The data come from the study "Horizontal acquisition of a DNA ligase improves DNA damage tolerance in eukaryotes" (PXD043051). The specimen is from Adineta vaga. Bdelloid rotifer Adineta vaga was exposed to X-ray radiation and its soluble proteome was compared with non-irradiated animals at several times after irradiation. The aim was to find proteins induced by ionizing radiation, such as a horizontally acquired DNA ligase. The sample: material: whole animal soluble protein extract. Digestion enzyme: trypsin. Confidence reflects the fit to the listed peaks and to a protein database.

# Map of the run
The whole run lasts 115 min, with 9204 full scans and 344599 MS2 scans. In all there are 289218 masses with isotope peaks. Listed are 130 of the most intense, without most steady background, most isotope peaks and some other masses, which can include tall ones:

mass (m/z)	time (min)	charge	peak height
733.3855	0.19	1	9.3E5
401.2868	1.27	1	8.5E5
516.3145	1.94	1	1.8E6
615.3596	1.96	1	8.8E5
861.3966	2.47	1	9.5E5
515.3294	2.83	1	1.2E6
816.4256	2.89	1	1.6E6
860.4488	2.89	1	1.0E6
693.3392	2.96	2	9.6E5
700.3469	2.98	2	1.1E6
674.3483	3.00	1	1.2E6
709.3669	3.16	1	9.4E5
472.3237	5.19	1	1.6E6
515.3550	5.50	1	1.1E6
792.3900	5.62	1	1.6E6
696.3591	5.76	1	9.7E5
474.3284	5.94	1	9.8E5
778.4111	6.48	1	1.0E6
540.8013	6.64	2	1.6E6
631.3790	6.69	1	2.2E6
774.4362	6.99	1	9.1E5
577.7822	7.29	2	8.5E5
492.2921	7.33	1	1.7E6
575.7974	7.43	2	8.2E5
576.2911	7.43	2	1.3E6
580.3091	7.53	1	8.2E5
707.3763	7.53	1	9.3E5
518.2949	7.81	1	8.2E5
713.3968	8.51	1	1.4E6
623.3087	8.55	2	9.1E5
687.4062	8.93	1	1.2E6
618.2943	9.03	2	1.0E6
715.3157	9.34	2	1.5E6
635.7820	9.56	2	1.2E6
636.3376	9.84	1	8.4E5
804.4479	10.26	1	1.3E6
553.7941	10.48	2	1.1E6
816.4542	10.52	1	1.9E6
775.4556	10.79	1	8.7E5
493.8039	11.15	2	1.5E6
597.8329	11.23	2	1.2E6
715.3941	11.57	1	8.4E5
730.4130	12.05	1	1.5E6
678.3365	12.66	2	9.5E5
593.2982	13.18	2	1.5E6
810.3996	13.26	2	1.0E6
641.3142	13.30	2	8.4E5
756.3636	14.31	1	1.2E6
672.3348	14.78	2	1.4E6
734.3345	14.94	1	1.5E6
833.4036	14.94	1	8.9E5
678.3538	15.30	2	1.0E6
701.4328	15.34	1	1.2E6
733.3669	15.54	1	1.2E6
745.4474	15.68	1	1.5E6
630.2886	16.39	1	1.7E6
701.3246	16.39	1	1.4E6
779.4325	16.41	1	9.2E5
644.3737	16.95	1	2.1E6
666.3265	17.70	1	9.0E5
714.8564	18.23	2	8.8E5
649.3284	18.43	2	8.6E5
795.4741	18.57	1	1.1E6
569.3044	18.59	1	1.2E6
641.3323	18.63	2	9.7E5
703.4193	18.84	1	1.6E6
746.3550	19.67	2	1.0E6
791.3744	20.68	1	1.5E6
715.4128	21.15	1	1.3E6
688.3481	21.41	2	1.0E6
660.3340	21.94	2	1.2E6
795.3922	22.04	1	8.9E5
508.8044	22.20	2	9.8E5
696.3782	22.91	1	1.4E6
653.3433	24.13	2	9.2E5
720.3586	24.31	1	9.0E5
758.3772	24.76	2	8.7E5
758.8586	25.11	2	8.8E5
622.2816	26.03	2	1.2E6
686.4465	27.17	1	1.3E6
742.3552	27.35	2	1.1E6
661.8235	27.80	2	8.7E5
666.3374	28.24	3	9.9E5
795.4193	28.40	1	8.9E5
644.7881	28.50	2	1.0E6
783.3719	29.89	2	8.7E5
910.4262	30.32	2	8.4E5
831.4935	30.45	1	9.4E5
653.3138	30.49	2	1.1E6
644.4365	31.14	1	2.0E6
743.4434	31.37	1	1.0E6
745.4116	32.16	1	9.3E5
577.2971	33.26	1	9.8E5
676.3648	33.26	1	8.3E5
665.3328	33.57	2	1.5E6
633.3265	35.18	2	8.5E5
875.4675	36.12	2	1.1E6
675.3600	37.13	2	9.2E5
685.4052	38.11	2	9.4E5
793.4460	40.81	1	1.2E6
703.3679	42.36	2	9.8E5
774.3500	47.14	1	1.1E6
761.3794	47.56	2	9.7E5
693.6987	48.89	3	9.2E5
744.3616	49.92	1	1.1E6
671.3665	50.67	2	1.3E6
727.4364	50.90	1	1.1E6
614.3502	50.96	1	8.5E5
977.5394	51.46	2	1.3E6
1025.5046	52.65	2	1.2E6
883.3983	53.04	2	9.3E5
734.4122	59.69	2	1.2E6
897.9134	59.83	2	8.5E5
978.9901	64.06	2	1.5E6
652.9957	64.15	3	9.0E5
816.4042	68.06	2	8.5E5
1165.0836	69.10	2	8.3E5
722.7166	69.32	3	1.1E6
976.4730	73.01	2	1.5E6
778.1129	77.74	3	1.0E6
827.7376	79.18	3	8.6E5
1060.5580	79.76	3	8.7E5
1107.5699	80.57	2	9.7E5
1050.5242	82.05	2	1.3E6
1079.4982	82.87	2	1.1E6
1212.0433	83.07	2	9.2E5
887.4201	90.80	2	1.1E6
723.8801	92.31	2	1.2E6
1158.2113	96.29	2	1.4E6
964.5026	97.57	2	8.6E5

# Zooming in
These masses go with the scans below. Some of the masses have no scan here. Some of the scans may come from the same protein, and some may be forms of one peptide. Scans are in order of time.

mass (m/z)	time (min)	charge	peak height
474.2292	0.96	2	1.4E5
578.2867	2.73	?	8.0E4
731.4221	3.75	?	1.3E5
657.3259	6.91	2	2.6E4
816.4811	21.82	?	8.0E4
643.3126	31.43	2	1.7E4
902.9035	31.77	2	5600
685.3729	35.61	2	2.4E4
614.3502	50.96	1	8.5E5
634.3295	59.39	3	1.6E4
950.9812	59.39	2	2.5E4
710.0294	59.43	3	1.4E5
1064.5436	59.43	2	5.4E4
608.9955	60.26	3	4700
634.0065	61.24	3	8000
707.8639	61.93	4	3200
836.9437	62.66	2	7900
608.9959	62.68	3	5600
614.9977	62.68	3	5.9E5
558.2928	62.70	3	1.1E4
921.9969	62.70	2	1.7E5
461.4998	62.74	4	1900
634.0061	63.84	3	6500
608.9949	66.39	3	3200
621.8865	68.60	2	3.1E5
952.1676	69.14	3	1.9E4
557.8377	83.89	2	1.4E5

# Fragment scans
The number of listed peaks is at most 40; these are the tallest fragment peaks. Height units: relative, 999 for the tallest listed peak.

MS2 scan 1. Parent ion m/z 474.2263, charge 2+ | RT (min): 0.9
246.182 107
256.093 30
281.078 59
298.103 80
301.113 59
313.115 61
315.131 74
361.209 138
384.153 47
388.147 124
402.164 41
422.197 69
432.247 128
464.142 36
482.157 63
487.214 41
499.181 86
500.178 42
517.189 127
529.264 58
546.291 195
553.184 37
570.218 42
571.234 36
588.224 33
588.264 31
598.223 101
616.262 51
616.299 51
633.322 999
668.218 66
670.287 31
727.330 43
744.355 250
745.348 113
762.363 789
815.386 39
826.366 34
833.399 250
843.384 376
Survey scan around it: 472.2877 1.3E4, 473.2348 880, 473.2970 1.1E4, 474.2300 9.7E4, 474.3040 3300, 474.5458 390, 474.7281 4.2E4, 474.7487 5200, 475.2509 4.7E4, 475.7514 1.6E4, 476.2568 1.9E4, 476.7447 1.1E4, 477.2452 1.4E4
Peaks accounted for: 246.182 (y2 +VK), 361.209 (y3 +D), 432.247 (y4 +A), 546.291 (y5 +N), 633.322 (y6 +S), 762.363 (y7 +E), 833.399 (y8 +A), 315.131 (b3 +NAE), 402.164 (b4 +S), 529.264 (y5-NH3), 616.299 (y6-NH3), 744.355 (y7-H2O), 815.386 (y8-H2O), 298.103 (b3-NH3), 384.153 (b4-H2O), 499.181 (b5-NH3), 570.218 (b6-NH3), 301.113 (int. NAD), 388.147 (int. SNAD)
Proposed sequence: NAESNADVK (prob. 99%)
Protein: Large ribosomal subunit protein uL22 (XAT740_LOCUS9321, A0A814BCG8, Adineta ricciae)

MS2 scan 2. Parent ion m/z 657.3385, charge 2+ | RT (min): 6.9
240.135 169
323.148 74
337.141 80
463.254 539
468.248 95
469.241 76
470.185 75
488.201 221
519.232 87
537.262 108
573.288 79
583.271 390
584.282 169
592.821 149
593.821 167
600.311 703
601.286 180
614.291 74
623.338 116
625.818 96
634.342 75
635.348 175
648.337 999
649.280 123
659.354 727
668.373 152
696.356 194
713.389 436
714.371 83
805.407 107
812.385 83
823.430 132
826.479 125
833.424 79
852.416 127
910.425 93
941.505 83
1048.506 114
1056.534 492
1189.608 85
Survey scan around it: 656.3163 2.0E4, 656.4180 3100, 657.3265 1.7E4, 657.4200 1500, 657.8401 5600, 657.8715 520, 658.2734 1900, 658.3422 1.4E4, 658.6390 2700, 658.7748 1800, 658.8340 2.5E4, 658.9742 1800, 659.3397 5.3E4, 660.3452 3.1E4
Peaks accounted for: 463.254 (y4), 600.311 (y5 +H), 713.389 (y6 +I), 941.505 (y8 +EV), 1056.534 (y9 +D), 592.821 (y10++ +K), 601.286 (b5), 714.371 (b6 +I), 584.282 (b10++), 240.135 (b2-H2O), 583.271 (b5-H2O), 696.356 (b6-H2O), 833.424 (b7-H2O), 573.288 (a5), 648.337 (precursor-H2O++)
Proposed sequence: EKDEVIHTSQK (prob. 40%) / KEDEVIHTSQK (prob. 30%)

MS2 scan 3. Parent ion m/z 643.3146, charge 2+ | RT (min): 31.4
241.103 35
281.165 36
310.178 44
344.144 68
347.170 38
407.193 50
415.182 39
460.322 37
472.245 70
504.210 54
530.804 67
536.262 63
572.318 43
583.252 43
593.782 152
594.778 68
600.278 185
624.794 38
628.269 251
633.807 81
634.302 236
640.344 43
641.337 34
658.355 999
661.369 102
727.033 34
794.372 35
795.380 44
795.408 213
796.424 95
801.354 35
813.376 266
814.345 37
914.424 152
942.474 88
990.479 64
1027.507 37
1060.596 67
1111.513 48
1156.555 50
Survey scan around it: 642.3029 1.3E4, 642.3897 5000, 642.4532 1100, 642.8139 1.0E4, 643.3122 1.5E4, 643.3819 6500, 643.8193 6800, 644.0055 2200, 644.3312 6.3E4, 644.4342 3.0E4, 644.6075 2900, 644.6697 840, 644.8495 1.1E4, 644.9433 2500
Peaks accounted for: 347.170 (y3 +GDR), 658.355 (y6 +PTI), 795.408 (y7 +H), 942.474 (y8 +F), 536.262 (y9++ +E), 593.782 (y10++ +D), 344.144 (b3 +VDE), 628.269 (b5 +FH), 1111.513 (b10), 640.344 (y6-H2O), 600.278 (a5), 634.302 (precursor-H2O++)
Proposed sequence: VDEFHPTIGDR (prob. 99%)
Protein: Large ribosomal subunit protein bL21m (BJG266_LOCUS16953, A0A814F6C8, Adineta steineri)

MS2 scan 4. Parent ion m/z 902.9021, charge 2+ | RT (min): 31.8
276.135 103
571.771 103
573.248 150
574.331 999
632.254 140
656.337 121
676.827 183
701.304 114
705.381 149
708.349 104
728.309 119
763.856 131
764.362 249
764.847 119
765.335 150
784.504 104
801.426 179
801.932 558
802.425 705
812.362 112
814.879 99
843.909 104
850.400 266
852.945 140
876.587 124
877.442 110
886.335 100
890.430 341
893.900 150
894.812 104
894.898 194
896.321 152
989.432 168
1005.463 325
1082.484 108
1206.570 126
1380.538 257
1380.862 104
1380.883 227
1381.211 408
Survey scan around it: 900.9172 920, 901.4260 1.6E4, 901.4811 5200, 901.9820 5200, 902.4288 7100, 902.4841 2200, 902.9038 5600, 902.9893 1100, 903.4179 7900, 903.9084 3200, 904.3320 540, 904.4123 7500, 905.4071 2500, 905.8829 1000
Peaks accounted for: -
Proposed sequence: unassigned

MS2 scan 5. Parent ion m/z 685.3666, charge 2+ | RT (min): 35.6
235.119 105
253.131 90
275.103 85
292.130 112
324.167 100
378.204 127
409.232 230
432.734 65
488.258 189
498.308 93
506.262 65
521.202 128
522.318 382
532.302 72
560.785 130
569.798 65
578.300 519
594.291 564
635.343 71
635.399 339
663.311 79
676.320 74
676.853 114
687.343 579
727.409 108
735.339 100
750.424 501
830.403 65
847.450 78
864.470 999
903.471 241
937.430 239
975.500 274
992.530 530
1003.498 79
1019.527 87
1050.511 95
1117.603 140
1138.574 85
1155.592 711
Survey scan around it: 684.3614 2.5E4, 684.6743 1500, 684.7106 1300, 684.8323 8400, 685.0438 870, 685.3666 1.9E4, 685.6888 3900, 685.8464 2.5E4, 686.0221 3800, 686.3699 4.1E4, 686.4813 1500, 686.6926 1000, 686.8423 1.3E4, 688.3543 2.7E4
Peaks accounted for: -
Proposed sequence: no reliable match

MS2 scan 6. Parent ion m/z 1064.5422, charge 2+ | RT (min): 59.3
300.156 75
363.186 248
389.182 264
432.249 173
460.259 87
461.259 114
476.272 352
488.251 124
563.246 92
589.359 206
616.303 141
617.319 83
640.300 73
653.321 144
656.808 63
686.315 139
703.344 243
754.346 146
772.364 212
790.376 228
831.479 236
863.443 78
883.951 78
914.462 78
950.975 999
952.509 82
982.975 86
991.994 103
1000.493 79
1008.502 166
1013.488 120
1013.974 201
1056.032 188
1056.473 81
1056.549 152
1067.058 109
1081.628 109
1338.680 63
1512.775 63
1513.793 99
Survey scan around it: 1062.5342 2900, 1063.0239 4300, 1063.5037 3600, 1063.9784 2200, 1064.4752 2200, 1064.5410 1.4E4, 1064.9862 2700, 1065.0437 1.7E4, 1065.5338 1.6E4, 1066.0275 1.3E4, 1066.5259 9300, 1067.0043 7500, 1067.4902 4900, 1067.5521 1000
Peaks accounted for: 363.186 (y3 +SEK), 476.272 (y4 +L), 589.359 (y5 +I), 831.479 (y7 +EL), 1081.628 (y9 +HI), 1512.775 (y13), 950.975 (y16++ +PYQ), 488.251 (b4), 616.303 (b5 +Q), 703.344 (b6 +S), 790.376 (b7 +S), 686.315 (b6-NH3), 772.364 (b7-H2O), 640.300 (b11-H2O++), 982.975 (b17-NH3++), 460.259 (a4), 1056.032 (precursor-NH3++), 389.182 (int. PYQ), 563.246 (int. PYQSS)
Proposed sequence: INPYQSSPC[Carbamidomethyl]HIELILSEK (prob. 50%) / INPYQSSPC[Carbamidomethyl]HIEIILSEK (prob. 50%)
Protein: Large ribosomal subunit protein uL22 (XAT740_LOCUS9321, A0A814BCG8, Adineta ricciae)

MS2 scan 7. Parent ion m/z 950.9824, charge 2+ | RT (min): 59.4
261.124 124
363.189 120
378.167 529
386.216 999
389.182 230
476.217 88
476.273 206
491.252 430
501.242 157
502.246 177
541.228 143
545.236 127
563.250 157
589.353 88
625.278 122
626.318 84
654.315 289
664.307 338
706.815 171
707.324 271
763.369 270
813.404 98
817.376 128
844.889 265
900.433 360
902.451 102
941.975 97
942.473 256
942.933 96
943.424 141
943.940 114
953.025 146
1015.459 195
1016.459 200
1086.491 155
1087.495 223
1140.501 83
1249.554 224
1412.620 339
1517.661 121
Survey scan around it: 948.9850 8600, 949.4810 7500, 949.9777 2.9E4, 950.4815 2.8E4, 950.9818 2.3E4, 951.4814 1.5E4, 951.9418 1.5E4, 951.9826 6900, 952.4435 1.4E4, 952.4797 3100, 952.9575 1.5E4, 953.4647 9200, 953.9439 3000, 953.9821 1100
Peaks accounted for: 363.189 (y3 +SEK), 476.273 (y4 +L), 589.353 (y5 +I), 902.451 (y15++), 261.124 (b2 +PY), 389.182 (b3 +Q), 476.217 (b4 +S), 563.250 (b5 +S), 813.404 (b14++), 545.236 (b5-H2O), 941.975 (precursor-H2O++), 942.473 (precursor-NH3++)
Proposed sequence: PYQSSPC[Carbamidomethyl]HIELILSEK (prob. 50%) / PYQSSPC[Carbamidomethyl]HIEIILSEK (prob. 50%)
Protein: Large ribosomal subunit protein uL22 (XAT740_LOCUS9321, A0A814BCG8, Adineta ricciae)

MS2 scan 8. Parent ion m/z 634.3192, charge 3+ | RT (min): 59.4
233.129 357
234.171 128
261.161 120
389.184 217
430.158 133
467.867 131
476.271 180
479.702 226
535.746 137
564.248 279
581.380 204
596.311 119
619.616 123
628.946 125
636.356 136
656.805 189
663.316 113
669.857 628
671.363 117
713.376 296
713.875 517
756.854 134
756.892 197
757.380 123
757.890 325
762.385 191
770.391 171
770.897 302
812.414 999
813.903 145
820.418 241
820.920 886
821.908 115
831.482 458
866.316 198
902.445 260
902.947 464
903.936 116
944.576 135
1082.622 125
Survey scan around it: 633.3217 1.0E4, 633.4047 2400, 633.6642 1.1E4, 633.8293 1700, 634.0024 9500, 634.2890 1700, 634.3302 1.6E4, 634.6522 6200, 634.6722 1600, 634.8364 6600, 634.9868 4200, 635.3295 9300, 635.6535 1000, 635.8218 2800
Peaks accounted for: 476.271 (y4), 831.482 (y7 +ELI), 944.576 (y8 +I), 669.857 (y11++ +PC[Carbamidomethyl]H), 713.376 (y12++ +S), 756.892 (y13++ +S), 820.920 (y14++ +Q), 902.445 (y15++ +Y), 389.184 (b3 +PYQ), 535.746 (b9++), 656.805 (b11++ +EL), 812.414 (y14-NH3++), 233.129 (a2), 902.947 (y15++ isotope)
Proposed sequence: PYQSSPC[Carbamidomethyl]HIELILSEK (prob. 50%) / PYQSSPC[Carbamidomethyl]HIEIILSEK (prob. 50%)
Protein: Large ribosomal subunit protein uL22 (XAT740_LOCUS9321, A0A814BCG8, Adineta ricciae)

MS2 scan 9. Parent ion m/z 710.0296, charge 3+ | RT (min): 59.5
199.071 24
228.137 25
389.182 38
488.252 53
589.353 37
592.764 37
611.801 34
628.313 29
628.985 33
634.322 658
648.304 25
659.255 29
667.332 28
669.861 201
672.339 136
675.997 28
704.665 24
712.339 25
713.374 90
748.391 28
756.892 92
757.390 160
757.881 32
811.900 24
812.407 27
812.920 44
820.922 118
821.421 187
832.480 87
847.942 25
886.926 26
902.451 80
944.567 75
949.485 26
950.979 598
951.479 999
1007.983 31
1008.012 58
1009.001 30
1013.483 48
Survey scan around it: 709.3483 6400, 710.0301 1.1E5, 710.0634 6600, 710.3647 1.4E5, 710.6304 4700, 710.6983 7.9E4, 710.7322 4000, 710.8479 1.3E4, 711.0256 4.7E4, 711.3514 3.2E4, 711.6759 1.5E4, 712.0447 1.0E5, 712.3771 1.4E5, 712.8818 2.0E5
Peaks accounted for: 589.353 (y5), 944.567 (y8 +IEL), 669.861 (y11++ +PC[Carbamidomethyl]H), 713.374 (y12++ +S), 756.892 (y13++ +S), 820.922 (y14++ +Q), 902.451 (y15++ +Y), 950.979 (y16++ +P), 634.322 (y16+++), 1008.012 (y17++ +N), 672.339 (y17+++), 228.137 (b2 +IN), 488.252 (b4 +PY), 592.764 (b10++), 812.407 (y14-NH3++), 389.182 (int. PYQ), 757.390 (y13++ isotope), 821.421 (y14++ isotope), 951.479 (y16++ isotope)
Proposed sequence: INPYQSSPC[Carbamidomethyl]HIELILSEK (prob. 50%) / INPYQSSPC[Carbamidomethyl]HIEIILSEK (prob. 50%)
Protein: Large ribosomal subunit protein uL22 (XAT740_LOCUS9321, A0A814BCG8, Adineta ricciae)

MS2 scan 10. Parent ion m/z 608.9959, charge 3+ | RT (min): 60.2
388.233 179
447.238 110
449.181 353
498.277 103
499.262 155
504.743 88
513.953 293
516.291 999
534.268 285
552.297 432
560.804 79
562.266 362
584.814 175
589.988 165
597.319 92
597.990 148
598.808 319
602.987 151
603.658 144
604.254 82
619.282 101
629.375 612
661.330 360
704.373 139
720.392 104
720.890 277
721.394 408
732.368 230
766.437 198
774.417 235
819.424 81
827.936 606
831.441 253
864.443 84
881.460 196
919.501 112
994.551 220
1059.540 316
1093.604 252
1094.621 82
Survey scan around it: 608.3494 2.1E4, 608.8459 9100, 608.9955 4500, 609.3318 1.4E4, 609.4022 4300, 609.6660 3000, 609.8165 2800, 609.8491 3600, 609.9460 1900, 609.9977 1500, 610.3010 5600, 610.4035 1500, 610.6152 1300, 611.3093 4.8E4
Peaks accounted for: 388.233 (y3 +VNR), 516.291 (y4 +Q), 629.375 (y5 +I), 766.437 (y6 +H), 881.460 (y7 +D), 994.551 (y8 +I), 1093.604 (y9 +V), 720.890 (y12++ +D[Dehydrated]HL), 513.953 (y13+++ +V), 827.936 (y14++ +D), 552.297 (y14+++), 589.988 (y15+++ +L), 619.282 (b6), 732.368 (b7 +L), 831.441 (b8 +V), 1059.540 (b10 +ID), 598.808 (b11++ +H), 498.277 (y4-H2O), 499.262 (y4-NH3), 864.443 (y7-NH3), 819.424 (y14-NH3++), 704.373 (a7), 602.987 (precursor-H2O+++), 447.238 (int. VD[Dehydrated]HL), 449.181 (int. DVD[Dehydrated]H), 721.394 (y12++ isotope)
Proposed sequence: GLDVD[Dehydrated]HLVIDHIQVNR (prob. 85%)
Protein: Large ribosomal subunit protein uL22 (XAT740_LOCUS9321, A0A814BCG8, Adineta ricciae)

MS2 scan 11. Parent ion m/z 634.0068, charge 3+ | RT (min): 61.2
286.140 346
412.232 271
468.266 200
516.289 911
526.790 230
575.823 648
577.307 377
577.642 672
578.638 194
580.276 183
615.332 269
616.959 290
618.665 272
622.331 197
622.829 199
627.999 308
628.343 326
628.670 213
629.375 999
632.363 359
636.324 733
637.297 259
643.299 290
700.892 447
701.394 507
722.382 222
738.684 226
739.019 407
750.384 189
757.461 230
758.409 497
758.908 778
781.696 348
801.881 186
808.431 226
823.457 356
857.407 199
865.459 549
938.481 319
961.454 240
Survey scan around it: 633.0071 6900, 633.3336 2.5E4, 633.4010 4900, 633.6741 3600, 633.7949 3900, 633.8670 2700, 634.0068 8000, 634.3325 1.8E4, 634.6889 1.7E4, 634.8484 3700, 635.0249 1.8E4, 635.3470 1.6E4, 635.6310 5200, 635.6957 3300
Compared with scan 10, the neutral mass is about 75.03 Da heavier. Recurring here: scan 10's y4 and y5. Moved by the same mass, divided by the ion's charge: that scan's b11++ to 636.324, y12++ to 758.409, y14++ to 865.459, y14+++ to 577.307.
Peaks accounted for: 516.289 (y4), 629.375 (y5 +I), 823.457 (y6 +H[Carbamidomethyl]), 412.232 (y6++), 938.481 (y7 +D), 575.823 (y9++ +VI), 632.363 (y10++ +L), 700.892 (y11++ +H), 758.409 (y12++ +D), 865.459 (y14++ +DV), 577.307 (y14+++), 286.140 (b3 +GLD), 637.297 (b6 +VDH), 750.384 (b7 +L), 636.324 (b11++), 722.382 (a7), 627.999 (precursor-H2O+++), 577.642 (y14+++ isotope), 701.394 (y11++ isotope), 758.908 (y12++ isotope)
Proposed sequence: GLDVDHLVIDH[Carbamidomethyl]IQVNR (prob. 90%)
Protein: Large ribosomal subunit protein uL22 (XAT740_LOCUS9321, A0A814BCG8, Adineta ricciae)

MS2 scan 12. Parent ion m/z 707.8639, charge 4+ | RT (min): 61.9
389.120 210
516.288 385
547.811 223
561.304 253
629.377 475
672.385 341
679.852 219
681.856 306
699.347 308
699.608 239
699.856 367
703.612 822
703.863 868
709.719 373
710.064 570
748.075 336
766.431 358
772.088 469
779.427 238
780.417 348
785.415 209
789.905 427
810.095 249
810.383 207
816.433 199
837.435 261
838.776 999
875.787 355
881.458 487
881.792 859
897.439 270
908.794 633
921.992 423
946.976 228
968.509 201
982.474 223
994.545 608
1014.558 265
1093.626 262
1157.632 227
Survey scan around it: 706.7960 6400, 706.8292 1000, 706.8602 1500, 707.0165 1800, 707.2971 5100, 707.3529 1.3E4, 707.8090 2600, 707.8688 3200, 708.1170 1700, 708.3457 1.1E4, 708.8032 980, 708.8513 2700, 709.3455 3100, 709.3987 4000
Relative to scan 10, the neutral mass is about 1003.46 Da heavier. Shared peaks include that scan's y4, y5, y6, y7, y8 and y9.
Peaks accounted for: 516.288 (y4), 629.377 (y5 +I), 766.431 (y6 +H), 881.458 (y7 +D), 994.545 (y8 +I), 1093.626 (y9 +V), 672.385 (y11++ +HL), 779.427 (y13++ +VD), 921.992 (y16++ +GLD), 1014.558 (y17++ +K[Carbamidomethyl]), 709.719 (y18+++ +V), 748.075 (y19+++ +D), 838.776 (y22+++ +SNA), 881.792 (y23+++ +E), 703.612 (precursor-NH3++++), 703.863 (precursor-NH3++++ isotope)
Proposed sequence: NAESNADVK[Carbamidomethyl]GLDVDHLVIDHIQVNR (prob. 70%)
Protein: Large ribosomal subunit protein uL22 (XAT740_LOCUS9321, A0A814BCG8, Adineta ricciae), if the peptide is right

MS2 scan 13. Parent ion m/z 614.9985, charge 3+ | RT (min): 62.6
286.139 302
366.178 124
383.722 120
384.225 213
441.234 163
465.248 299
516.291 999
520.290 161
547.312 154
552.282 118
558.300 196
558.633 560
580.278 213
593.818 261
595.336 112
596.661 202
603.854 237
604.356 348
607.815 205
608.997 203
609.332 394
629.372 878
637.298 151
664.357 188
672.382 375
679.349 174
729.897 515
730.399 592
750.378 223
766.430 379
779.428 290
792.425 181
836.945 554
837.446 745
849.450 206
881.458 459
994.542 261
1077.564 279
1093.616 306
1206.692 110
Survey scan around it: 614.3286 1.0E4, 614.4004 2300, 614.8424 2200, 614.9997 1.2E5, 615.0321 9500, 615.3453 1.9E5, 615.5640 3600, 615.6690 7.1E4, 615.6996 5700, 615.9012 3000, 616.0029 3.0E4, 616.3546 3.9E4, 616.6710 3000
Against scan 11, this peptide measures about 57.02 Da lighter. The peaks in common include scan 11's b3, b6, b7, y4 and y5. Moved by the same mass, divided by the ion's charge: that scan's b11++ to 607.815, y6 to 766.430, y6++ to 383.722, y7 to 881.458, y9++ to 547.312.
Peaks accounted for: 516.291 (y4), 629.372 (y5 +I), 766.430 (y6 +H), 383.722 (y6++), 881.458 (y7 +D), 441.234 (y7++), 994.542 (y8 +I), 1093.616 (y9 +V), 547.312 (y9++), 1206.692 (y10 +L), 603.854 (y10++), 672.382 (y11++ +H), 729.897 (y12++ +D), 779.428 (y13++ +V), 836.945 (y14++ +D), 558.300 (y14+++), 286.139 (b3 +GLD), 637.298 (b6 +VDH), 750.378 (b7 +L), 849.450 (b8 +V), 1077.564 (b10 +ID), 607.815 (b11++ +H), 664.357 (b12++ +I), 595.336 (y10-NH3++), 608.997 (precursor-H2O+++), 609.332 (precursor-NH3+++), 366.178 (int. DHL), 465.248 (int. VDHL), 604.356 (y10++ isotope), 730.399 (y12++ isotope), 837.446 (y14++ isotope)
Proposed sequence: GLDVDHLVIDHIQVNR (prob. 99%)
Protein: Large ribosomal subunit protein uL22 (XAT740_LOCUS9321, A0A814BCG8, Adineta ricciae)

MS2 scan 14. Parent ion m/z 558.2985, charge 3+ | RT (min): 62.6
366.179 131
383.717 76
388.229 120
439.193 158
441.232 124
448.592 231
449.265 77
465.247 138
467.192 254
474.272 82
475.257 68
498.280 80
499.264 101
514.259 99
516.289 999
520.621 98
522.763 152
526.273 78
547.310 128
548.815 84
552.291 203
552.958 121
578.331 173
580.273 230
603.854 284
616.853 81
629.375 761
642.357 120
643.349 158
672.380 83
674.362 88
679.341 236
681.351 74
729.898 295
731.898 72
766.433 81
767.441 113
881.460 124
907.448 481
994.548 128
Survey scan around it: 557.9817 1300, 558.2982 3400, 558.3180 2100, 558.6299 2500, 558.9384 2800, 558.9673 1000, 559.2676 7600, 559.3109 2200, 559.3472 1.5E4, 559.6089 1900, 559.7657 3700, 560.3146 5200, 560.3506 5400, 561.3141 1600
Relative to scan 13, this peptide measures about 170.10 Da lighter. The two peak together, so the shorter may have broken off the longer in the ion source. Shared peaks include that scan's y6++, y7, y7++, y8, y9++, y10++, y11++ and y12++. Shifted by that mass, divided by the ion's charge: scan 13's b6 to 467.192 (b4 here), b7 to 580.273 (b5 here), b8 to 679.341 (b6 here), b10 to 907.448 (b8 here), b11++ to 522.763 (b9++ here).
Peaks accounted for: 388.229 (y3 +VNR), 516.289 (y4 +Q), 629.375 (y5 +I), 766.433 (y6 +H), 383.717 (y6++), 881.460 (y7 +D), 441.232 (y7++), 994.548 (y8 +I), 547.310 (y9++ +V), 603.854 (y10++ +L), 672.380 (y11++ +H), 448.592 (y11+++), 729.898 (y12++ +D), 467.192 (b4), 580.273 (b5 +L), 679.341 (b6 +V), 907.448 (b8 +ID), 522.763 (b9++ +H), 498.280 (y4-H2O), 499.264 (y4-NH3), 439.193 (a4), 552.291 (precursor-H2O+++), 366.179 (int. DHL), 465.247 (int. VDHL)
Proposed sequence: DVDHLVIDHIQVNR (prob. 99%)
Protein: Large ribosomal subunit protein uL22 (XAT740_LOCUS9321, A0A814BCG8, Adineta ricciae)

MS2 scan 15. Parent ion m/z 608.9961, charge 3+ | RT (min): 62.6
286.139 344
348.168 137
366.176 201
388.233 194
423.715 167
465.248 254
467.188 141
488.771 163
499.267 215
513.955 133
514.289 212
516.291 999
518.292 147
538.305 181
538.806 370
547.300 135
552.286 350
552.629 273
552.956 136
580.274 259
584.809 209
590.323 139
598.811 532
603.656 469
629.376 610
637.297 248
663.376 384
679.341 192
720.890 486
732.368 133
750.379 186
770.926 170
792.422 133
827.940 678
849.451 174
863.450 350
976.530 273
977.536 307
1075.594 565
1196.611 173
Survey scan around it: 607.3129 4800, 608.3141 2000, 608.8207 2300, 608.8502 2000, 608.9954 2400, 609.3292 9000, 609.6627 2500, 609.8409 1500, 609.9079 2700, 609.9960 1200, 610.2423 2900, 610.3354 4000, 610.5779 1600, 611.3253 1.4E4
Same precursor as scan 10, but 2 min later. A modification may sit on another residue here, which would move the fragments between the two sites. The peaks in common include that scan's b11++, y3, y4, y5, y12++, y13+++ and y14++.
Peaks accounted for: 388.233 (y3 +VNR), 516.291 (y4 +Q), 629.376 (y5 +I), 863.450 (y7 +D[Dehydrated]H), 976.530 (y8 +I), 488.771 (y8++), 1075.594 (y9 +V), 538.305 (y9++), 663.376 (y11++ +HL), 720.890 (y12++ +D), 513.955 (y13+++ +V), 827.940 (y14++ +D), 286.139 (b3 +GLD), 637.297 (b6 +VDH), 750.379 (b7 +L), 849.451 (b8 +V), 1196.611 (b11 +ID[Dehydrated]H), 598.811 (b11++), 499.267 (y4-NH3), 423.715 (y7-NH3++), 732.368 (b7-H2O), 348.168 (int. ID[Dehydrated]H), 366.176 (int. DHL), 465.248 (int. VDHL), 467.188 (int. DVDH), 514.289 (y13+++ isotope), 977.536 (y8 isotope)
Proposed sequence: GLDVDHLVID[Dehydrated]HIQVNR (prob. 90%)
Protein: Large ribosomal subunit protein uL22 (XAT740_LOCUS9321, A0A814BCG8, Adineta ricciae)

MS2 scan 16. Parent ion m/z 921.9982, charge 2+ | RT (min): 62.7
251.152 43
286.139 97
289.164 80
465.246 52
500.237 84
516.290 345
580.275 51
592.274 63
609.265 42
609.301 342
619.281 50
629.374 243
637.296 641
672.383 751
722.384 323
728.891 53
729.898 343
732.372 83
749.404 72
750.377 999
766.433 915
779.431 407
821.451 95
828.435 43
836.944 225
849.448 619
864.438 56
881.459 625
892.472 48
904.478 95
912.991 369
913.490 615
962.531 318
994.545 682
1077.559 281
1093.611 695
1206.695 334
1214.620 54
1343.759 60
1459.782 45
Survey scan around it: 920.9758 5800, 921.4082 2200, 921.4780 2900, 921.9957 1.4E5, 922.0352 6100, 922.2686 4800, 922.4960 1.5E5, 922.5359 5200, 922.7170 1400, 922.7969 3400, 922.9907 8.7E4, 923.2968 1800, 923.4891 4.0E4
The same neutral mass as scan 13, at another charge and at about the same time. The peaks in common include that scan's y7, y8, y9, y10, y11++, y12++, y13++ and y14++.
Peaks accounted for: 289.164 (y2 +NR), 516.290 (y4 +QV), 629.374 (y5 +I), 766.433 (y6 +H), 881.459 (y7 +D), 994.545 (y8 +I), 1093.611 (y9 +V), 1206.695 (y10 +L), 1343.759 (y11 +H), 672.383 (y11++), 729.898 (y12++ +D), 779.431 (y13++ +V), 836.944 (y14++ +D), 286.139 (b3 +GLD), 500.237 (b5 +VD), 637.296 (b6 +H), 750.377 (b7 +L), 849.448 (b8 +V), 962.531 (b9 +I), 1077.559 (b10 +D), 1214.620 (b11 +H), 749.404 (y6-NH3), 864.438 (y7-NH3), 828.435 (y14-NH3++), 619.281 (b6-H2O), 732.372 (b7-H2O), 609.301 (a6), 722.384 (a7), 821.451 (a8), 912.991 (precursor-H2O++), 913.490 (precursor-NH3++), 251.152 (int. HL), 465.246 (int. VDHL)
Proposed sequence: GLDVDHLVIDHIQVNR (prob. 99%)
Protein: Large ribosomal subunit protein uL22 (XAT740_LOCUS9321, A0A814BCG8, Adineta ricciae)

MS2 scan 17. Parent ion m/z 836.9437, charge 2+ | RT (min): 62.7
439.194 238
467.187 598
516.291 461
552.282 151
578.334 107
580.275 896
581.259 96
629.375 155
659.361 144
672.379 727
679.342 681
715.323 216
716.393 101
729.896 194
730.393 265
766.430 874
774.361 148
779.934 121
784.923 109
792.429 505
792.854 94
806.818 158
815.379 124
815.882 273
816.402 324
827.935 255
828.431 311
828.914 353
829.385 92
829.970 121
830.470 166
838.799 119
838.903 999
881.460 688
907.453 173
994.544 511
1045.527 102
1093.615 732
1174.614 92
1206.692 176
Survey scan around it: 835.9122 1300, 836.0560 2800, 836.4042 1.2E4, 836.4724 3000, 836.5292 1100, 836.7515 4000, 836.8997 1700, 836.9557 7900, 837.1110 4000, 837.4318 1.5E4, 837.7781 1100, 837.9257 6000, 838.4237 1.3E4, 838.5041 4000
The same neutral mass as scan 14, at another charge and at about the same time. Recurring here: that scan's b8, y4, y5, y6, y7, y8, y11++ and y12++.
Peaks accounted for: 516.291 (y4), 629.375 (y5 +I), 766.430 (y6 +H), 881.460 (y7 +D), 994.544 (y8 +I), 1093.615 (y9 +V), 1206.692 (y10 +L), 672.379 (y11++ +H), 729.896 (y12++ +D), 467.187 (b4), 580.275 (b5 +L), 679.342 (b6 +V), 792.429 (b7 +I), 907.453 (b8 +D), 439.194 (a4), 552.282 (a5), 827.935 (precursor-H2O++), 828.431 (precursor-NH3++), 730.393 (y12++ isotope)
Proposed sequence: DVDHLVIDHIQVNR (prob. 99%)
Protein: Large ribosomal subunit protein uL22 (XAT740_LOCUS9321, A0A814BCG8, Adineta ricciae)

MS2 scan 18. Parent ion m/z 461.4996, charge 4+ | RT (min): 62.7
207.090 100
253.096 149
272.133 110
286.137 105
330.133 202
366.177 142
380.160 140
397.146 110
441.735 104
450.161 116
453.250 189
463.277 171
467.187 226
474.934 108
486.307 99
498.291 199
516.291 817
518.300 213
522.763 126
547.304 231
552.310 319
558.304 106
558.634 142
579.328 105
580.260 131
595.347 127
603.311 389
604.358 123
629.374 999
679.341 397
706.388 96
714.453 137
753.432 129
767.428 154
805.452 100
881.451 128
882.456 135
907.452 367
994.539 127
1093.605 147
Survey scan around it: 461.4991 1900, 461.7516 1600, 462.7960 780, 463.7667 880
The same neutral mass as scan 13, in a different charge state and at about the same time. Shared peaks include that scan's b3, y4, y5, y7, y8, y9, y9++ and y14+++.
Peaks accounted for: 516.291 (y4), 629.374 (y5 +I), 881.451 (y7 +DH), 994.539 (y8 +I), 1093.605 (y9 +V), 547.304 (y9++), 558.304 (y14+++), 286.137 (b3 +GLD), 272.133 (y2-NH3), 595.347 (y10-NH3++), 366.177 (int. DHL), 467.187 (int. DVDH), 558.634 (y14+++ isotope), 882.456 (y7 isotope)
Proposed sequence: GLDVDHLVIDHIQVNR (prob. 90%)
Protein: Large ribosomal subunit protein uL22 (XAT740_LOCUS9321, A0A814BCG8, Adineta ricciae)

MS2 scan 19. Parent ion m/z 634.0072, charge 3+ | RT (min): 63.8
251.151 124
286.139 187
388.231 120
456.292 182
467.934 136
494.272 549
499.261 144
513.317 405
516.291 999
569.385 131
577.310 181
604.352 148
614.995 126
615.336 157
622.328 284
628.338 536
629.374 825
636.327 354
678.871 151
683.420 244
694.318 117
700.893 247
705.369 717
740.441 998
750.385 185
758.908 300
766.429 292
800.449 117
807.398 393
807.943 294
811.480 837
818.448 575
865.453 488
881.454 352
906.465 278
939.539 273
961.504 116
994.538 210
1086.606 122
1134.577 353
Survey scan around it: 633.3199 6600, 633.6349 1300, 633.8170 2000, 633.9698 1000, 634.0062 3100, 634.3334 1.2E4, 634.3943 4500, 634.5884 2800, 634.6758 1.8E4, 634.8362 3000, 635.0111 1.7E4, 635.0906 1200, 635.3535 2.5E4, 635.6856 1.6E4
Same precursor as scan 11, but 3 min later. A modification may sit on another residue here, which would move the fragments between the two sites. The peaks in common include that scan's b3, b11++, y4, y5, y11++ and y14++.
Peaks accounted for: 388.231 (y3 +VNR), 516.291 (y4 +Q), 629.374 (y5 +I), 766.429 (y6 +H), 881.454 (y7 +D), 994.538 (y8 +I), 700.893 (y11++ +H[Carbamidomethyl]LV), 807.943 (y13++ +VD), 865.453 (y14++ +D), 614.995 (y15+++ +L), 286.139 (b3 +GLD), 694.318 (b6 +VDH[Carbamidomethyl]), 807.398 (b7 +L), 906.465 (b8 +V), 1134.577 (b10 +ID), 636.327 (b11++ +H), 499.261 (y4-NH3), 628.338 (precursor-NH3+++), 251.151 (int. HI)
Proposed sequence: GLDVDH[Carbamidomethyl]LVIDHIQVNR (prob. 90%)
Protein: Large ribosomal subunit protein uL22 (XAT740_LOCUS9321, A0A814BCG8, Adineta ricciae)

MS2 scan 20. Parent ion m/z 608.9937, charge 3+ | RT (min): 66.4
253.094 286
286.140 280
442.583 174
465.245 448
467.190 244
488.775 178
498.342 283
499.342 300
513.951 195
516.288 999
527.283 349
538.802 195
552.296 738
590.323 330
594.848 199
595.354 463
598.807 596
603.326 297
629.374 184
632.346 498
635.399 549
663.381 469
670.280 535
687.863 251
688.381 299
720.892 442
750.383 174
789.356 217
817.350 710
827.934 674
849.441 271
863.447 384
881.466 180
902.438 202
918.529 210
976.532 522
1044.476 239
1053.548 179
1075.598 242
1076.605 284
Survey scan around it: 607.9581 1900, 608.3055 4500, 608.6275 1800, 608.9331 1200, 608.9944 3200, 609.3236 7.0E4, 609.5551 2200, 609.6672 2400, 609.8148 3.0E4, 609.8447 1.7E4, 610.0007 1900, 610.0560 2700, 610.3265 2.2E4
Same precursor as scan 10, but 6 min later. A modification may sit on another residue here, which would move the fragments between the two sites. The peaks in common include that scan's b11++, y4, y5, y12++, y13+++, y14++ and y14+++.
Peaks accounted for: 516.288 (y4), 629.374 (y5 +I), 863.447 (y7 +D[Dehydrated]H), 976.532 (y8 +I), 488.775 (y8++), 1075.598 (y9 +V), 594.848 (y10++ +L), 663.381 (y11++ +H), 720.892 (y12++ +D), 513.951 (y13+++ +V), 827.934 (y14++ +D), 552.296 (y14+++), 286.140 (b3 +GLD), 750.383 (b7), 849.441 (b8 +V), 598.807 (b11++ +ID[Dehydrated]H), 603.326 (precursor-NH3+++), 253.094 (int. DH), 465.245 (int. VDHL), 467.190 (int. DVDH), 1076.605 (y9 isotope)
Proposed sequence: GLDVDHLVID[Dehydrated]HIQVNR (prob. 85%)
Protein: Large ribosomal subunit protein uL22 (XAT740_LOCUS9321, A0A814BCG8, Adineta ricciae)

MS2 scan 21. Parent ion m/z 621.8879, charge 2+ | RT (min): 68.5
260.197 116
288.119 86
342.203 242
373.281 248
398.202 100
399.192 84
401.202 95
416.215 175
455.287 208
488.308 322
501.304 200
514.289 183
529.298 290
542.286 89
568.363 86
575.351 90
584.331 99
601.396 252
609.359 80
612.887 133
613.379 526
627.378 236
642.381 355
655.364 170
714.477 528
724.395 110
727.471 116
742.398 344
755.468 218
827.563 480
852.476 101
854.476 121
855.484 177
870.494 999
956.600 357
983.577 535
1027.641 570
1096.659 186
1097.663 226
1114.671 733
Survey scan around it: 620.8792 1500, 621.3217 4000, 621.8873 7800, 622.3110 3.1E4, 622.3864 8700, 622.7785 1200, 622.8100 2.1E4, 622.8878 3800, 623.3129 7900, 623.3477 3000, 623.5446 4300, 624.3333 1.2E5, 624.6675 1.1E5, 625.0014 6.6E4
Peaks accounted for: 260.197 (y2 +LK), 373.281 (y3 +L), 488.308 (y4 +S[Formyl]), 601.396 (y5 +L), 714.477 (y6 +L), 827.563 (y7 +I), 956.600 (y8 +E), 1027.641 (y9 +A), 1114.671 (y10 +S), 416.215 (b4), 529.298 (b5 +I), 642.381 (b6 +L), 755.468 (b7 +L), 870.494 (b8 +S[Formyl]), 983.577 (b9 +L), 1096.659 (b10 +L), 398.202 (b4-H2O), 399.192 (b4-NH3), 852.476 (b8-H2O), 501.304 (a5), 727.471 (a7), 612.887 (precursor-H2O++), 613.379 (precursor-NH3++), 288.119 (int. SAE), 342.203 (int. LLS[Formyl]), 401.202 (int. SAEI), 455.287 (int. ILLS[Formyl]), 1097.663 (b10 isotope)
Proposed sequence: KSAEILLS[Formyl]LLK (prob. 90%)
Protein: Large ribosomal subunit protein uL22 (XAT740_LOCUS9321, A0A814BCG8, Adineta ricciae)

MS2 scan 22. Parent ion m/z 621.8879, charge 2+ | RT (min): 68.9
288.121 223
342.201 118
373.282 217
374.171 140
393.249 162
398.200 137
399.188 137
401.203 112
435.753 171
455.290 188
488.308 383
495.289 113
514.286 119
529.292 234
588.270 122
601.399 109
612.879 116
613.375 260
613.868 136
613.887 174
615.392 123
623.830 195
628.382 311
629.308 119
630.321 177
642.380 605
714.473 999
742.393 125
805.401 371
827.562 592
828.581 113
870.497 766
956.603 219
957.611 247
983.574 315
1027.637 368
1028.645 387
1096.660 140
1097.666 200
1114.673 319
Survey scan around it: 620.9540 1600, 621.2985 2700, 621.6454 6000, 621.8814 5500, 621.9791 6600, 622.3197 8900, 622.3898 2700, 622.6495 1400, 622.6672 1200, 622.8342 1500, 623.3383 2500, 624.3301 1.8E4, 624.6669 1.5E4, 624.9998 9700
Same precursor as scan 21 and at about the same time. The peaks in common include that scan's y3, y4, y5, y6, y7, y8, y9 and y10.
Peaks accounted for: 373.282 (y3 +LLK), 488.308 (y4 +S[Formyl]), 601.399 (y5 +L), 714.473 (y6 +L), 827.562 (y7 +I), 956.603 (y8 +E), 1027.637 (y9 +A), 1114.673 (y10 +S), 529.292 (b5), 642.380 (b6 +L), 870.497 (b8 +LS[Formyl]), 435.753 (b8++), 983.574 (b9 +L), 1096.660 (b10 +L), 398.200 (b4-H2O), 399.188 (b4-NH3), 612.879 (precursor-H2O++), 613.375 (precursor-NH3++), 288.121 (int. SAE), 342.201 (int. LLS[Formyl]), 401.203 (int. SAEI), 455.290 (int. ILLS[Formyl]), 957.611 (y8 isotope), 1028.645 (y9 isotope)
Proposed sequence: KSAEILLS[Formyl]LLK (prob. 90%)
Protein: Large ribosomal subunit protein uL22 (XAT740_LOCUS9321, A0A814BCG8, Adineta ricciae)

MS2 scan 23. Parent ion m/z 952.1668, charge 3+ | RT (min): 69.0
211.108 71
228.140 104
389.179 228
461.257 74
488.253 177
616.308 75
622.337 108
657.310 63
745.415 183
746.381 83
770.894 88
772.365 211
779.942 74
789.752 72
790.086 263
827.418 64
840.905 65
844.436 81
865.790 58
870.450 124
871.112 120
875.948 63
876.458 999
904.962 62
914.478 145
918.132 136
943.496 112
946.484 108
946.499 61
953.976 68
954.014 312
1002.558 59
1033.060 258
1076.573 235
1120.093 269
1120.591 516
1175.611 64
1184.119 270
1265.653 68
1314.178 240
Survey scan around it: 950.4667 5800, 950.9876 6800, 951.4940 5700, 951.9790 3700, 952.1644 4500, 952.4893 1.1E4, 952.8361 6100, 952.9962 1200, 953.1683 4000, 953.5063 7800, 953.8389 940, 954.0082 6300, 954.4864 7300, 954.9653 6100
Peaks accounted for: 745.415 (y6), 1002.558 (y8 +EK), 1033.060 (y17++), 1076.573 (y18++ +S), 1120.093 (y19++ +S), 1184.119 (y20++ +Q), 1265.653 (y21++ +Y), 1314.178 (y22++ +P), 876.458 (y22+++), 488.253 (b4), 616.308 (b5 +Q), 1175.611 (y20-NH3++), 211.108 (b2-NH3), 772.365 (b7-H2O), 946.484 (precursor-NH3+++), 389.179 (int. PYQ), 1120.591 (y19++ isotope)
Proposed sequence: INPYQSSPC[Carbamidomethyl]HIELILSEKE[Methyl]NVLTR (prob. 30%)
Protein: Large ribosomal subunit protein uL22 (XAT740_LOCUS9321, A0A814BCG8, Adineta ricciae), if the peptide is right

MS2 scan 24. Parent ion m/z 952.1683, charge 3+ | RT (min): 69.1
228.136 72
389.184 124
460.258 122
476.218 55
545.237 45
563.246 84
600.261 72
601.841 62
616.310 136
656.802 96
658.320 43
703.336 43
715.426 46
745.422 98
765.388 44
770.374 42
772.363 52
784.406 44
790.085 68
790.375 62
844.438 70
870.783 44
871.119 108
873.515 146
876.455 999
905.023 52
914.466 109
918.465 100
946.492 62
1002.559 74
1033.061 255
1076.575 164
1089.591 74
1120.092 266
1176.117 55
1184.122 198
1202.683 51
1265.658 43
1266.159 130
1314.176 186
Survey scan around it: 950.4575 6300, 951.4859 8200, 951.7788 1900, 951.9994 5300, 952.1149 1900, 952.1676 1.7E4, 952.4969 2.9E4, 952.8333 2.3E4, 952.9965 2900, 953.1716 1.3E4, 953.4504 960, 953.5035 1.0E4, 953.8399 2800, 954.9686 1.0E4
Peaks accounted for: 745.422 (y6), 873.515 (y7 +K), 1002.559 (y8 +E), 1089.591 (y9 +S), 1202.683 (y10 +L), 601.841 (y10++), 1033.061 (y17++), 1076.575 (y18++ +S), 1120.092 (y19++ +S), 1184.122 (y20++ +Q), 1265.658 (y21++ +Y), 1314.176 (y22++ +P), 876.455 (y22+++), 914.466 (y23+++ +N), 228.136 (b2 +IN), 616.310 (b5 +PYQ), 703.336 (b6 +S), 790.375 (b7 +S), 770.374 (b13++), 772.363 (b7-H2O), 946.492 (precursor-NH3+++), 389.184 (int. PYQ), 476.218 (int. PYQS), 563.246 (int. PYQSS)
Proposed sequence: INPYQSSPC[Carbamidomethyl]HIELILSEKE[Methyl]NVLTR (prob. 75%) / INPYQSSPC[Carbamidomethyl]HIELILSEKENVLTR[Methyl] (prob. 5%) / INPYQSSPC[Carbamidomethyl]HIEIILSEKENVLTR[Methyl] (prob. 5%)
Protein: Large ribosomal subunit protein uL22 (XAT740_LOCUS9321, A0A814BCG8, Adineta ricciae)

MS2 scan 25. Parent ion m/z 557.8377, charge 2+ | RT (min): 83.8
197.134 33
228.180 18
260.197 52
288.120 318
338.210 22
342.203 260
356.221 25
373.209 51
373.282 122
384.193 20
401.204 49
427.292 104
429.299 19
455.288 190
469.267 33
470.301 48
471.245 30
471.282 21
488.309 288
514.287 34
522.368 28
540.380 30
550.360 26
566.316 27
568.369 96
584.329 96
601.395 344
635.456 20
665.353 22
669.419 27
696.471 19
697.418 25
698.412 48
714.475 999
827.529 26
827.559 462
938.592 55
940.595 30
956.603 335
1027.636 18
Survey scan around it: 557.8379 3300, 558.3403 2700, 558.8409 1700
Compared with scan 21, this peptide measures about 128.10 Da lighter. Shared peaks include that scan's y2, y3, y4, y5, y6, y7, y8 and y9. Shifted by that mass: scan 21's b4 to 288.120 (b3 here), b5 to 401.204 (b4 here), b6 to 514.287 (b5 here).
Peaks accounted for: 260.197 (y2 +LK), 373.282 (y3 +L), 488.309 (y4 +S[Formyl]), 601.395 (y5 +L), 714.475 (y6 +L), 827.559 (y7 +I), 956.603 (y8 +E), 1027.636 (y9 +A), 288.120 (b3 +SAE), 401.204 (b4 +I), 514.287 (b5 +L), 470.301 (y4-H2O), 471.282 (y4-NH3), 696.471 (y6-H2O), 938.592 (y8-H2O), 373.209 (a4), 338.210 (int. EIL-H2O), 342.203 (int. LLS[Formyl]), 356.221 (int. EIL), 455.288 (int. ILLS[Formyl])
Proposed sequence: SAEILLS[Formyl]LLK (prob. 90%)
Protein: Large ribosomal subunit protein uL22 (XAT740_LOCUS9321, A0A814BCG8, Adineta ricciae)

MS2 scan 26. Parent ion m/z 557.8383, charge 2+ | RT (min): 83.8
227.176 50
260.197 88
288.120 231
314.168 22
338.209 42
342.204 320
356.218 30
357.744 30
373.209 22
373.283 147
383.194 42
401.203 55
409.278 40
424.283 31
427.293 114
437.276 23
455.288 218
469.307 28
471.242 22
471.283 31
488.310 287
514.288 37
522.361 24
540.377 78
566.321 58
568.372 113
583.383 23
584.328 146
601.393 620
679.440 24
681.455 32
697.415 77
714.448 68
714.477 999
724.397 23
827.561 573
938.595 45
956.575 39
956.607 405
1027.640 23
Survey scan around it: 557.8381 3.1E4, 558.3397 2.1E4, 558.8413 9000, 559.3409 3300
Same precursor as scan 25 and at about the same time. Shared peaks include scan 25's y2, y3, y4, y5, y6, y7, y8 and y9.
Peaks accounted for: 260.197 (y2 +LK), 373.283 (y3 +L), 488.310 (y4 +S[Formyl]), 601.393 (y5 +L), 714.477 (y6 +L), 357.744 (y6++), 827.561 (y7 +I), 956.607 (y8 +E), 1027.640 (y9 +A), 288.120 (b3 +SAE), 401.203 (b4 +I), 514.288 (b5 +L), 471.283 (y4-NH3), 583.383 (y5-H2O), 938.595 (y8-H2O), 383.194 (b4-H2O), 724.397 (b7-H2O), 373.209 (a4), 227.176 (int. IL), 338.209 (int. EIL-H2O), 342.204 (int. LLS[Formyl]), 356.218 (int. EIL), 455.288 (int. ILLS[Formyl])
Proposed sequence: SAEILLS[Formyl]LLK (prob. 90%)
Protein: Large ribosomal subunit protein uL22 (XAT740_LOCUS9321, A0A814BCG8, Adineta ricciae)

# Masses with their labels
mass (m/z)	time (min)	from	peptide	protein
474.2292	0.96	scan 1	NAESNADVK	Large ribosomal subunit protein uL22 (A0A814BCG8)
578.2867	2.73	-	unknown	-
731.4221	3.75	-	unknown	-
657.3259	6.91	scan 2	EKDEVIHTSQK (only a guess)	-
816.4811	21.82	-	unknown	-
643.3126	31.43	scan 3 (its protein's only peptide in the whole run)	VDEFHPTIGDR	Large ribosomal subunit protein bL21m (A0A814F6C8) (rests on one peptide)
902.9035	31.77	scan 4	unknown	-
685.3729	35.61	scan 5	unknown	-
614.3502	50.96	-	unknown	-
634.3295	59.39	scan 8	PYQSSPC[Carbamidomethyl]HIELILSEK (I or L uncertain)	Large ribosomal subunit protein uL22 (A0A814BCG8)
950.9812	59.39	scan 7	PYQSSPC[Carbamidomethyl]HIELILSEK (I or L uncertain)	Large ribosomal subunit protein uL22 (A0A814BCG8)
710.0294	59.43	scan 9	INPYQSSPC[Carbamidomethyl]HIELILSEK (I or L uncertain)	Large ribosomal subunit protein uL22 (A0A814BCG8)
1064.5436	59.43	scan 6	INPYQSSPC[Carbamidomethyl]HIELILSEK (I or L uncertain)	Large ribosomal subunit protein uL22 (A0A814BCG8)
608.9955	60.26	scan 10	GLDVD[Dehydrated]HLVIDHIQVNR	Large ribosomal subunit protein uL22 (A0A814BCG8)
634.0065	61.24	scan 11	GLDVDHLVIDH[Carbamidomethyl]IQVNR	Large ribosomal subunit protein uL22 (A0A814BCG8)
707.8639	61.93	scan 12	NAESNADVK[Carbamidomethyl]GLDVDHLVIDHIQVNR (uncertain)	Large ribosomal subunit protein uL22 (A0A814BCG8), if the peptide is right
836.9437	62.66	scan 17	DVDHLVIDHIQVNR	Large ribosomal subunit protein uL22 (A0A814BCG8)
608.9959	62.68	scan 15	GLDVDHLVID[Dehydrated]HIQVNR	Large ribosomal subunit protein uL22 (A0A814BCG8)
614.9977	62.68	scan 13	GLDVDHLVIDHIQVNR	Large ribosomal subunit protein uL22 (A0A814BCG8)
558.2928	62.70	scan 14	DVDHLVIDHIQVNR	Large ribosomal subunit protein uL22 (A0A814BCG8)
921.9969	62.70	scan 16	GLDVDHLVIDHIQVNR	Large ribosomal subunit protein uL22 (A0A814BCG8)
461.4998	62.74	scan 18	GLDVDHLVIDHIQVNR	Large ribosomal subunit protein uL22 (A0A814BCG8)
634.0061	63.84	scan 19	GLDVDH[Carbamidomethyl]LVIDHIQVNR	Large ribosomal subunit protein uL22 (A0A814BCG8)
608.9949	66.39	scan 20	GLDVDHLVID[Dehydrated]HIQVNR	Large ribosomal subunit protein uL22 (A0A814BCG8)
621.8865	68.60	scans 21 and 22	KSAEILLS[Formyl]LLK	Large ribosomal subunit protein uL22 (A0A814BCG8)
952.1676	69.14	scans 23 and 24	INPYQSSPC[Carbamidomethyl]HIELILSEKE[Methyl]NVLTR (site uncertain)	Large ribosomal subunit protein uL22 (A0A814BCG8)
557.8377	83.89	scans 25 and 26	SAEILLS[Formyl]LLK	Large ribosomal subunit protein uL22 (A0A814BCG8)

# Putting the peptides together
- Scans 1, 6, 7, 8, 9, 10, 11, 13, 14, 15, 16, 17, 18, 19, 20, 21, 22, 24, 25 and 26: 8 peptides of Large ribosomal subunit protein uL22 (XAT740_LOCUS9321, A0A814BCG8, Adineta ricciae). These scans cover residues 86-121 and 136-159 of its 188 residues. Scans 12 and 23 may belong here too.